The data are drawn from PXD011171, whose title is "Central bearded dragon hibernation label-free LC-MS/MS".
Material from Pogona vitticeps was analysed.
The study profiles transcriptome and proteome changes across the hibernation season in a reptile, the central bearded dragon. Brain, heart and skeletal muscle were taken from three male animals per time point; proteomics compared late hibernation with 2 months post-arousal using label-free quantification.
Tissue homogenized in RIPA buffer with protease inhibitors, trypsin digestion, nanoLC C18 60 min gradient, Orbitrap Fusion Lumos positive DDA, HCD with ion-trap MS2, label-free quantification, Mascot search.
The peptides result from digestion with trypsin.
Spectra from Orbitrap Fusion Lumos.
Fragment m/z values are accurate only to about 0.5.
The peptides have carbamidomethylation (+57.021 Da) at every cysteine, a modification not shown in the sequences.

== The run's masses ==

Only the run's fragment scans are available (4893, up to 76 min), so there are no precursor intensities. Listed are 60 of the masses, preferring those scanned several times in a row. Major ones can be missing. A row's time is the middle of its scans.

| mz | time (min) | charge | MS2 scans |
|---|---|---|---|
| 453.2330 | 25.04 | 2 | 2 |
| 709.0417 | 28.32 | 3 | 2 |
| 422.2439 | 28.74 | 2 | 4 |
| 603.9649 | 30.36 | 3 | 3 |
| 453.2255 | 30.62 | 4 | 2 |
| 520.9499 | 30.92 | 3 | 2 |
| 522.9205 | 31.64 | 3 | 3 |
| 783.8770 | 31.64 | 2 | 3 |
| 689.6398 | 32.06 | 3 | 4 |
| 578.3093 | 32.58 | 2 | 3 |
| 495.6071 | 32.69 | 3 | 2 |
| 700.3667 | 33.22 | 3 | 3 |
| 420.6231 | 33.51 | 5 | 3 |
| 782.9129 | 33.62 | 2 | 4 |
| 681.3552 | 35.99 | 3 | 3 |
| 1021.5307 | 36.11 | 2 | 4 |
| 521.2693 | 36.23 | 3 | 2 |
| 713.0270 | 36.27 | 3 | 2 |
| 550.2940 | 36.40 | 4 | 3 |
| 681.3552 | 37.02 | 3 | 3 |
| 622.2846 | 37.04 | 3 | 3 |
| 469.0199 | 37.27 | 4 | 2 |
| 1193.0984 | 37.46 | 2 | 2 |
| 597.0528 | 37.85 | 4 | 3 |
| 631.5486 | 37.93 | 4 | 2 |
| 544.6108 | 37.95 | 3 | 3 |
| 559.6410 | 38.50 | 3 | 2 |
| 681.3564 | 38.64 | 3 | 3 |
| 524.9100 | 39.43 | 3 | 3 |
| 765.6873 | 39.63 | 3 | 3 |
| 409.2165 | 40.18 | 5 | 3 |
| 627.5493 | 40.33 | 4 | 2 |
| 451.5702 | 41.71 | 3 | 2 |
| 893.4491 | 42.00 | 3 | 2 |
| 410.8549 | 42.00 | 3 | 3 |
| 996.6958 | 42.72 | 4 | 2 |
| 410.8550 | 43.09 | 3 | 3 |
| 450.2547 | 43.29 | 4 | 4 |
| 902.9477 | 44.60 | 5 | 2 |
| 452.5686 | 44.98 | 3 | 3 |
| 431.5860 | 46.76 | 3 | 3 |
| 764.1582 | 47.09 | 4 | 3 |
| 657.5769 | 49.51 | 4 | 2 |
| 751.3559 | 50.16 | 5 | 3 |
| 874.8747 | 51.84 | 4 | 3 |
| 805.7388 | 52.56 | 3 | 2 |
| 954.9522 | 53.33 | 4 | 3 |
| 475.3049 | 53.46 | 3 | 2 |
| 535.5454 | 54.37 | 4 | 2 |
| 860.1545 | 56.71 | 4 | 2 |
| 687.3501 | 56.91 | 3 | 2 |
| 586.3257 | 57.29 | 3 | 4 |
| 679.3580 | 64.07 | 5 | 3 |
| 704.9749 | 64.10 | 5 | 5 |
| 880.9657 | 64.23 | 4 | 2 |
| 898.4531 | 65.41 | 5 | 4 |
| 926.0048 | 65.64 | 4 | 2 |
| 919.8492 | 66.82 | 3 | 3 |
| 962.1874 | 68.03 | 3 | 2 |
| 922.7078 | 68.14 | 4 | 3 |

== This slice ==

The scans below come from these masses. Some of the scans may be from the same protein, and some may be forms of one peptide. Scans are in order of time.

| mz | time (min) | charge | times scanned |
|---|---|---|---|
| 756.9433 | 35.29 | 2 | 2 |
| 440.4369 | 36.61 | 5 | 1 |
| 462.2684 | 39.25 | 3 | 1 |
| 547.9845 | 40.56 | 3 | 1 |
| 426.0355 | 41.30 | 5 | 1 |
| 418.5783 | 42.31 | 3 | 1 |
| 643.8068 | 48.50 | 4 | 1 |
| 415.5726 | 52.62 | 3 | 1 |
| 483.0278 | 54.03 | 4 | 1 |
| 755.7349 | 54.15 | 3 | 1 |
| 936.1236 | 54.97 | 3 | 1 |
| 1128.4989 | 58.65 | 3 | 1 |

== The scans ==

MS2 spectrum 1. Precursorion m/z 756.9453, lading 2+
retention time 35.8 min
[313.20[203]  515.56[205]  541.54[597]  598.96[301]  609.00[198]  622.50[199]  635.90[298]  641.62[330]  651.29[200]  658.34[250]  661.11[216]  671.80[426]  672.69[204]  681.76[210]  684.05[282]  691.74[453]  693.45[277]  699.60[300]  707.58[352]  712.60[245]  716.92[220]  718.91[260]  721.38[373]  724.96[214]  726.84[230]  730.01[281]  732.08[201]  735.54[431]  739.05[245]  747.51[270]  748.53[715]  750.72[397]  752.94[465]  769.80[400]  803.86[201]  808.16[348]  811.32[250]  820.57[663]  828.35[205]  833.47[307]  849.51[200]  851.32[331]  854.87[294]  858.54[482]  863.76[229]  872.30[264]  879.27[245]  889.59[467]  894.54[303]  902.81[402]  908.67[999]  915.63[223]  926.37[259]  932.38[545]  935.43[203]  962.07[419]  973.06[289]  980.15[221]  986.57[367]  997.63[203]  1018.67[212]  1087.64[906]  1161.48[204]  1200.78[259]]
Marked peaks: 515.56 -> y4; 858.54 -> y7 +NND; 986.57 -> y8 +K; 1087.64 -> y9 +T; 1200.78 -> y10 +I; 707.58 -> y13²⁺ +AAA; 313.20 -> b4; 684.05 -> b13²⁺
Likeliest peptide: VAAAITKNNDLVRK
P(correct): 99%
Other contenders: none in contention

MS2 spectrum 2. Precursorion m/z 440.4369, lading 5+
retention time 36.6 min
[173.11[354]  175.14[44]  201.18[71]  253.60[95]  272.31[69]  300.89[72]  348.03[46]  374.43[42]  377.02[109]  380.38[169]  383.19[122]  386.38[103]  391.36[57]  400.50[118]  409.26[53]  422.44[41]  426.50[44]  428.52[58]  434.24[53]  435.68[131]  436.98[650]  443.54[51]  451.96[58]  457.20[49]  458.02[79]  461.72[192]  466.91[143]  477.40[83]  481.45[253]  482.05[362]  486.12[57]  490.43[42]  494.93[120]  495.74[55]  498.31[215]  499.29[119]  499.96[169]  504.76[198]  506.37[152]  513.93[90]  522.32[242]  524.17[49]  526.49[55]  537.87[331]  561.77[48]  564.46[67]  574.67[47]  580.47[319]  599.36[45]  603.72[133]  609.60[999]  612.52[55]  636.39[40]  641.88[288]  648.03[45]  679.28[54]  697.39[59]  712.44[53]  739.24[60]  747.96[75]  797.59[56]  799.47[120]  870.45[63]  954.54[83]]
Marked peaks: none
Likeliest peptide: unidentified

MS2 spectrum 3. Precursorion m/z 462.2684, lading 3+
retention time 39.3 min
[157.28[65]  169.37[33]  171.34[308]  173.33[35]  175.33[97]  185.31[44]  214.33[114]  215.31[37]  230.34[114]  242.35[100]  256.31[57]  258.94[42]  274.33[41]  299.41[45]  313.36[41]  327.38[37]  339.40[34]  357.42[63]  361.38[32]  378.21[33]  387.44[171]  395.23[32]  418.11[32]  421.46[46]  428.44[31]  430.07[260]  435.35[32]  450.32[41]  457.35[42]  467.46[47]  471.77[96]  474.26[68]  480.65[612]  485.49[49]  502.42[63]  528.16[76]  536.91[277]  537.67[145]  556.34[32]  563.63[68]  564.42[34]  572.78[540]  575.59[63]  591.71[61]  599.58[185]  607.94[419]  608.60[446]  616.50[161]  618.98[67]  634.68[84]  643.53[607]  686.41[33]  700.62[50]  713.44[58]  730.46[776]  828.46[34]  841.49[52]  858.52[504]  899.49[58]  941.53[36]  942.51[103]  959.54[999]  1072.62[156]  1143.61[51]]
Compared with scan 1, this peptide measures about 128.09 Da lighter. Shared peaks include that scan's b4. Shifted by that mass: that scan's y4 to 387.44 (y3 here), y7 to 730.46 (y6 here), y8 to 858.52 (y7 here), y9 to 959.54 (y8 here), y10 to 1072.62 (y9 here).
Marked peaks: 175.33 -> y1 +R; 274.33 -> y2 +V; 387.44 -> y3 +L; 502.42 -> y4 +D; 616.50 -> y5 +N; 730.46 -> y6 +N; 858.52 -> y7 +K; 430.07 -> y7²⁺; 959.54 -> y8 +T; 480.65 -> y8²⁺; 1072.62 -> y9 +I; 536.91 -> y9²⁺; 572.78 -> y10²⁺ +A; 607.94 -> y11²⁺ +A; 643.53 -> y12²⁺ +A; 171.34 -> b2 +VA; 242.35 -> b3 +A; 313.36 -> b4 +A; 256.31 -> y2-H2O; 485.49 -> y4-NH3; 634.68 -> y12-H2O²⁺; 214.33 -> a3
Likeliest peptide: VAAAITKNNDLVR
P(correct): 99%
Other contenders: none in contention

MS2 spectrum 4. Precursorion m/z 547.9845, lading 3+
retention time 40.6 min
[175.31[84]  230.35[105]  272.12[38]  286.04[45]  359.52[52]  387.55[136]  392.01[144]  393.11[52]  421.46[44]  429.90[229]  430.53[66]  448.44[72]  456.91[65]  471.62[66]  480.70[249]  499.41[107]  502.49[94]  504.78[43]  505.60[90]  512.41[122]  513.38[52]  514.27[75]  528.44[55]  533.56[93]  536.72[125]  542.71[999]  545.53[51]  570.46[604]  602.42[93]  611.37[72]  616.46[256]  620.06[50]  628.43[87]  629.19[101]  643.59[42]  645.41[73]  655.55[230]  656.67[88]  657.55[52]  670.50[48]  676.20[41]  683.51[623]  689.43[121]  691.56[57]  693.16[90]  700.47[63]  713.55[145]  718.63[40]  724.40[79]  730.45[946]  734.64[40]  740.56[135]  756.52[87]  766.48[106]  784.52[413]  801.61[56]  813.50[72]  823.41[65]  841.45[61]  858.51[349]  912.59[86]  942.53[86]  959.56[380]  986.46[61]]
Against scan 3, this peptide measures about 257.15 Da heavier. Shared peaks include scan 3's y5, y6, y7, y7²⁺, y8, y8²⁺, y9²⁺ and y12²⁺. Moved by the same mass: scan 3's b3 to 499.41 (b5 here), b4 to 570.46 (b6 here).
Marked peaks: 175.31 -> y1 +R; 502.49 -> y4 +DLV; 616.46 -> y5 +N; 730.45 -> y6 +N; 858.51 -> y7 +K; 429.90 -> y7²⁺; 959.56 -> y8 +T; 480.70 -> y8²⁺; 536.72 -> y9²⁺ +I; 643.59 -> y12²⁺ +AAA; 693.16 -> y13²⁺ +V; 499.41 -> b5; 570.46 -> b6 +A; 683.51 -> b7 +I; 784.52 -> b8 +T; 912.59 -> b9 +K; 456.91 -> b9²⁺; 628.43 -> b12²⁺ +NND; 734.64 -> b14²⁺ +LV; 230.35 -> a2
Likeliest peptide: TRVAAAITKNNDLVR
P(correct): 99%
Other contenders: none in contention

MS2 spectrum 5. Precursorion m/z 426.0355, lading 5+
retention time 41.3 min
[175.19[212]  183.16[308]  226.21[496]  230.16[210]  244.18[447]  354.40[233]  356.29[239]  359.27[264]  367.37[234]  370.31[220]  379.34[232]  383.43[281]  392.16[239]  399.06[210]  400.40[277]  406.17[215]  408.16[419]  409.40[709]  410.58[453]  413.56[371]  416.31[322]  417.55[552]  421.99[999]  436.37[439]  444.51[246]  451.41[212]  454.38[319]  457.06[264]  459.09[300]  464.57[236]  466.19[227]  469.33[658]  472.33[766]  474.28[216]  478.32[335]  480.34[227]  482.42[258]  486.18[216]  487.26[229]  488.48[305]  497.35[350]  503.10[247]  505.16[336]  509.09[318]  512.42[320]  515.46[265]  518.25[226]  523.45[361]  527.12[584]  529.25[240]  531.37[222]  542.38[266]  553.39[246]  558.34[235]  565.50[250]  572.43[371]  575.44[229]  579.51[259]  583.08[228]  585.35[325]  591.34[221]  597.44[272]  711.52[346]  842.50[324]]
Marked peaks: 244.18 -> y2 +PK; 469.33 -> y4 +PK; 597.44 -> y5 +K; 711.52 -> y6 +N; 356.29 -> y6²⁺; 842.50 -> y7 +M; 478.32 -> y8²⁺ +I; 527.12 -> y9²⁺ +P; 230.16 -> b2 +TK; 359.27 -> b3 +E; 472.33 -> b4 +L; 585.35 -> b5 +I; 226.21 -> y2-H2O
Likeliest peptide: TKELINTCNPIMNKPKPK
P(correct): 99%
Other contenders: none in contention

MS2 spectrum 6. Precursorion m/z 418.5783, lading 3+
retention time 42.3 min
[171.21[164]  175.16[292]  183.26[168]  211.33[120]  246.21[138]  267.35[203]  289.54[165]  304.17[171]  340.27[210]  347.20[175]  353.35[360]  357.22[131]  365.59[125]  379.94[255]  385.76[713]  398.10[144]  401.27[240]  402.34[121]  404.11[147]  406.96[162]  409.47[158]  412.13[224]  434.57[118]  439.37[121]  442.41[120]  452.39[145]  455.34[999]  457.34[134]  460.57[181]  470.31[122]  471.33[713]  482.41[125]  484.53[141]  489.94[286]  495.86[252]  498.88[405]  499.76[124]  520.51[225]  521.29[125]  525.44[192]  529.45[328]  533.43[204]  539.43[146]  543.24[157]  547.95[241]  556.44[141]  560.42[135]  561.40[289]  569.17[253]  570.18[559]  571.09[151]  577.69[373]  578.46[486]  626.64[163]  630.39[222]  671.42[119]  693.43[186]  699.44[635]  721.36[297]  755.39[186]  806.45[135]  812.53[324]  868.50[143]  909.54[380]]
Marked peaks: 175.16 -> y1 +R; 246.21 -> y2 +A; 471.33 -> y4 +PK; 699.44 -> y6 +EV; 812.53 -> y7 +L; 406.96 -> y7²⁺; 909.54 -> y8 +P; 455.34 -> y8²⁺; 498.88 -> y9²⁺ +S; 171.21 -> b2 +LG; 357.22 -> y3-NH3
Likeliest peptide: LGSSPLEVPKAR
P(correct): 99%
Other contenders: none in contention

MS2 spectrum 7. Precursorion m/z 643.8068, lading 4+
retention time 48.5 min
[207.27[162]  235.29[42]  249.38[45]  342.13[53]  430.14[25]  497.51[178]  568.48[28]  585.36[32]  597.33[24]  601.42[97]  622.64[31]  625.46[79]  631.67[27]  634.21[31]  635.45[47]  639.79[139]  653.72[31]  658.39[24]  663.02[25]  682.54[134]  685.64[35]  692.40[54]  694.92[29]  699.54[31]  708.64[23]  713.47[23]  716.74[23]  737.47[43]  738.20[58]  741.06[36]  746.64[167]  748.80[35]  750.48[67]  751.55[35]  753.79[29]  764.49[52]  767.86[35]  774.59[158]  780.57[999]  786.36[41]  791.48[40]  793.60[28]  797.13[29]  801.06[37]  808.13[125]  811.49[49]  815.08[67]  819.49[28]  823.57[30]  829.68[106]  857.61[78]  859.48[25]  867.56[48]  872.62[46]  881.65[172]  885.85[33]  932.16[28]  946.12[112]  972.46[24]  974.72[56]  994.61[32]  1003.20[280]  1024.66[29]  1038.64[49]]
Marked peaks: 497.51 -> y4; 568.48 -> y5 +A; 625.46 -> y6 +G; 682.54 -> y7 +G; 811.49 -> y8 +E; 801.06 -> y14²⁺; 746.64 -> y19³⁺; 235.29 -> b2 +SF; 857.61 -> b7; 972.46 -> b8 +D; 808.13 -> b13²⁺; 881.65 -> b14²⁺ +F; 946.12 -> b15²⁺ +E; 974.72 -> b16²⁺ +G; 1003.20 -> b17²⁺ +G; 1038.64 -> b18²⁺ +A; 207.27 -> a2; 639.79 -> p-H2O⁴⁺
Likeliest peptide: SFTYDRSDEERDLFEGGAPRPK
P(correct): 99%
Other contenders: none in contention

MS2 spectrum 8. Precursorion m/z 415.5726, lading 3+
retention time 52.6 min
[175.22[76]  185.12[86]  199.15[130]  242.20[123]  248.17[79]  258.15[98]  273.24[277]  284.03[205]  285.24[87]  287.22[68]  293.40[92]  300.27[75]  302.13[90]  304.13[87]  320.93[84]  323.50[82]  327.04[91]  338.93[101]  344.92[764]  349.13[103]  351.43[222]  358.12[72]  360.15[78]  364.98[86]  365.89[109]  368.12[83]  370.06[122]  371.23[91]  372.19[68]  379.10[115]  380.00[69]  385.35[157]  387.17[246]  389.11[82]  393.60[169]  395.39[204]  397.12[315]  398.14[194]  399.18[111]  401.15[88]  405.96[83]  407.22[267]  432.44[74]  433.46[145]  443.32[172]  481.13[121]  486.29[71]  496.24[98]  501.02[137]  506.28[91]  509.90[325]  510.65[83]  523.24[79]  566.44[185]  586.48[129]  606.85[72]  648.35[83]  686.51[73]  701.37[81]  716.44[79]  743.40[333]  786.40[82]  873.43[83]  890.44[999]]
Marked peaks: 248.17 -> y2 +TK; 395.39 -> y3 +F; 523.24 -> y4 +Q; 686.51 -> y5 +Y; 743.40 -> y6 +G; 890.44 -> y7 +F; 509.90 -> y8²⁺ +K; 566.44 -> y9²⁺ +L; 506.28 -> y4-NH3; 199.15 -> a2
Likeliest peptide: ILKFGYQFTK
P(correct): 99%
Other contenders: none in contention

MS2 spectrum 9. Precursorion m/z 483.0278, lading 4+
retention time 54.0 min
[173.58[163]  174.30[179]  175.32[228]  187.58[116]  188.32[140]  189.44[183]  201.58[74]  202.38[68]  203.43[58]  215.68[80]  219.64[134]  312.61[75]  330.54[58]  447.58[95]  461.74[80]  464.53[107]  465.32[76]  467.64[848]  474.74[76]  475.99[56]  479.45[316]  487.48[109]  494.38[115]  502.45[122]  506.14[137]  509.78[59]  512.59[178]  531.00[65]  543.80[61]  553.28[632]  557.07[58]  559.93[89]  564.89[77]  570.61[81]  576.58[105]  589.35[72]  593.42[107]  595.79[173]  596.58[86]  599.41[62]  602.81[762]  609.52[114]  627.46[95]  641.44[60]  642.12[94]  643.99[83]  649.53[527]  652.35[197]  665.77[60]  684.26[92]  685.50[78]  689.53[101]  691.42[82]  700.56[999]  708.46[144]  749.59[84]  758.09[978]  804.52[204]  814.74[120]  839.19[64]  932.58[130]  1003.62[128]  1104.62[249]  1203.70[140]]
Marked peaks: 689.53 -> y6; 804.52 -> y7 +D; 932.58 -> y8 +K; 1003.62 -> y9 +A; 502.45 -> y9²⁺; 1104.62 -> y10 +T; 553.28 -> y10²⁺; 1203.70 -> y11 +V; 602.81 -> y11²⁺; 652.35 -> y12²⁺ +V; 700.56 -> y13²⁺ +P; 467.64 -> y13³⁺; 758.09 -> y14²⁺ +D; 814.74 -> y15²⁺ +L; 627.46 -> b6; 543.80 -> y10-H2O²⁺; 593.42 -> y11-H2O²⁺; 691.42 -> y13-H2O²⁺; 708.46 -> b7-H2O; 599.41 -> a6
Likeliest peptide: SLTLDPVVTAKDIEAKTK
P(correct): 99%
Other contenders: none in contention

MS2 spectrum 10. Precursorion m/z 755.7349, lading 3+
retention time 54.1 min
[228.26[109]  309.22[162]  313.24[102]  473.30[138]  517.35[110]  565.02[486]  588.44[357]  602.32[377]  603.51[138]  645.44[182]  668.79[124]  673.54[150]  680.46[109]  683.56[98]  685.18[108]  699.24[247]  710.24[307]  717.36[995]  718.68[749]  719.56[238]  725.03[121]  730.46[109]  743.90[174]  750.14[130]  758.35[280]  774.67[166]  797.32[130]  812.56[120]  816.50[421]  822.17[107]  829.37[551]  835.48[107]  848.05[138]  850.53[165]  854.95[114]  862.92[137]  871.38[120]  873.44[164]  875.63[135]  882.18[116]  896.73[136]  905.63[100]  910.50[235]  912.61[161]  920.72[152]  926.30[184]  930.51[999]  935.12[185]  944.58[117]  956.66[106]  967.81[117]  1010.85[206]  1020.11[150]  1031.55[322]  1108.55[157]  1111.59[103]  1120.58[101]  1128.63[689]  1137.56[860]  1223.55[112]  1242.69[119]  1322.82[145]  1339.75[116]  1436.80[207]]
Marked peaks: 517.35 -> y4; 588.44 -> y5 +A; 717.36 -> y6 +E; 816.50 -> y7 +V; 930.51 -> y8 +N; 1031.55 -> y9 +T; 1128.63 -> y10 +P; 565.02 -> y10²⁺; 1242.69 -> y11 +N; 1339.75 -> y12 +P; 1436.80 -> y13 +P; 718.68 -> y13²⁺; 848.05 -> y15²⁺ +EE; 228.26 -> b2 +VK; 829.37 -> b7; 1137.56 -> b10 +PPN; 1111.59 -> y10-NH3; 1120.58 -> b10-NH3; 912.61 -> y16-H2O²⁺ or y8-H2O; 750.14 -> p-H2O³⁺
Likeliest peptide: VKPVFEEPPNPTNVEATLQR
P(correct): 99%
Other contenders: none in contention

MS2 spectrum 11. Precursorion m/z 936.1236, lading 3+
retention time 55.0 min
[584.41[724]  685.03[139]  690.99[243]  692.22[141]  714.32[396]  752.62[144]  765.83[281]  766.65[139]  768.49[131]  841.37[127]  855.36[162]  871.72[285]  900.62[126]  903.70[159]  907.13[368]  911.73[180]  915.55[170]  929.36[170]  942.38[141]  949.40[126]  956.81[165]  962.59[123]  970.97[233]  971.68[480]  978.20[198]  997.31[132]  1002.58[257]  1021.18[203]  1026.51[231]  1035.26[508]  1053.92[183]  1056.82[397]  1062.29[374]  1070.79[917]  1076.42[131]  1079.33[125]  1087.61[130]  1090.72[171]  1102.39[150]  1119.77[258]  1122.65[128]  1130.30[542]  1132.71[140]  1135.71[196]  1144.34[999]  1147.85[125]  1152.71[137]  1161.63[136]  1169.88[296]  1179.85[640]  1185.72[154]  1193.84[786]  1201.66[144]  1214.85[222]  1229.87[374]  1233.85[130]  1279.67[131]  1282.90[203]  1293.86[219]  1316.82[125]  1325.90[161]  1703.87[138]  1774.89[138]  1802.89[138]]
Marked peaks: 1179.85 -> y11; 1169.88 -> y21²⁺; 1325.90 -> y24²⁺ +LQA; 584.41 -> b5; 768.49 -> b7 +PS; 915.55 -> b8 +F; 1002.58 -> b9 +S; 765.83 -> b13²⁺; 871.72 -> b15²⁺ +PN; 907.13 -> b16²⁺ +A; 970.97 -> b17²⁺ +Q; 1035.26 -> b18²⁺ +Q; 1070.79 -> b19²⁺ +A; 714.32 -> b19³⁺; 1144.34 -> b20²⁺ +F; 1193.84 -> b21²⁺ +V; 1293.86 -> b23²⁺ +AE; 1161.63 -> y11-H2O; 1316.82 -> y24-H2O²⁺
Likeliest peptide: RLQADPSFSPQRFPNAQQAFVAEDS
P(correct): 99%
Other contenders: none in contention

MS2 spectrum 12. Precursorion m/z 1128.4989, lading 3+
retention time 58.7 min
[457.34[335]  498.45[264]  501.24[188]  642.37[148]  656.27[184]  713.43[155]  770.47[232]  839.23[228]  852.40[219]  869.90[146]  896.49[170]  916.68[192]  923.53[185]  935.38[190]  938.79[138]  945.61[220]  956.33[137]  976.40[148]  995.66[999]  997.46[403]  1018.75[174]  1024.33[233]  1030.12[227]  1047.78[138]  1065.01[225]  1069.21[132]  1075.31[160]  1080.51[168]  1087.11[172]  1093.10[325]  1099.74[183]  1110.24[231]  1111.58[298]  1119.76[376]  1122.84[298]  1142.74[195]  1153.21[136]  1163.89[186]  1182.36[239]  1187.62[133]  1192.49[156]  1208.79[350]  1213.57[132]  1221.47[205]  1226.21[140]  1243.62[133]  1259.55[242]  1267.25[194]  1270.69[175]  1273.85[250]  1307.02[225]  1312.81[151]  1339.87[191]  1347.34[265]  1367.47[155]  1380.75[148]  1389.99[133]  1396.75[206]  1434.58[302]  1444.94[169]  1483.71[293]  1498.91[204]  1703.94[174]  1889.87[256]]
Marked peaks: 457.34 -> y4; 642.37 -> y6 +GK; 770.47 -> y7 +Q; 995.66 -> y9 +PQ; 498.45 -> y9²⁺; 1396.75 -> y13; 1483.71 -> y14 +S; 1703.94 -> y16 +GY; 852.40 -> y16²⁺; 1889.87 -> y18 +GE; 945.61 -> y18²⁺; 1208.79 -> y22²⁺; 1389.99 -> y25²⁺ +SFE; 956.33 -> y26³⁺ +S; 839.23 -> b7; 1243.62 -> b22²⁺; 501.24 -> b4-NH3; 1182.36 -> b10-H2O; 1122.84 -> p-H2O³⁺
Likeliest peptide: QMEESSFEMTFFGEGYSTGQDPQQGKPNVK
P(correct): 99%
Other contenders: none in contention

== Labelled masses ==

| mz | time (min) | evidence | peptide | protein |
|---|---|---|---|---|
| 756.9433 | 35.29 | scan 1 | VAAAITKNNDLVRK | Tropomodulin-2 (A0A6J0TB30) |
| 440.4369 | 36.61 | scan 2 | not assigned | - |
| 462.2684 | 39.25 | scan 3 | VAAAITKNNDLVR | Tropomodulin-2 (A0A6J0TB30) |
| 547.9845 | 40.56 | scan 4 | TRVAAAITKNNDLVR | Tropomodulin-2 (A0A6J0TB30) |
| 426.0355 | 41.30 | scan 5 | TKELINTCNPIMNKPKPK | HSPA4 |
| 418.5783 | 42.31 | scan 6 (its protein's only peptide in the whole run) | LGSSPLEVPKAR | MTMR14 (rests on one peptide) |
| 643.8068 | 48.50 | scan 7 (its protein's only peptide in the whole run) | SFTYDRSDEERDLFEGGAPRPK | MYO18A (rests on one peptide) |
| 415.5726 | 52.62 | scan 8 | ILKFGYQFTK | Tropomodulin-2 (A0A6J0TB30) |
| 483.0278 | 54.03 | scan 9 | SLTLDPVVTAKDIEAKTK | HSPA4 |
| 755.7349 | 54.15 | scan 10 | VKPVFEEPPNPTNVEATLQR | Tropomodulin-2 (A0A6J0TB30) |
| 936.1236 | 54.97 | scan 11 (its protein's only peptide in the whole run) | RLQADPSFSPQRFPNAQQAFVAEDS | BAG6 (rests on one peptide) |
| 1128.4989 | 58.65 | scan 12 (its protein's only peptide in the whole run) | QMEESSFEMTFFGEGYSTGQDPQQGKPNVK | SCCPDH (rests on one peptide) |

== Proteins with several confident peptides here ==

- Scans 1, 3, 4, 8 and 10: 5 peptides of Tropomodulin-2 (LOC110077226, A0A6J0TB30). These scans cover residues 171-190, 313-322 and 327-342 of its 350 residues.
- Scans 5 and 9: 2 peptides of Heat shock 70 kDa protein 4 (HSPA4, A0A6J0UM87). These scans cover residues 768-801 of its 853 residues.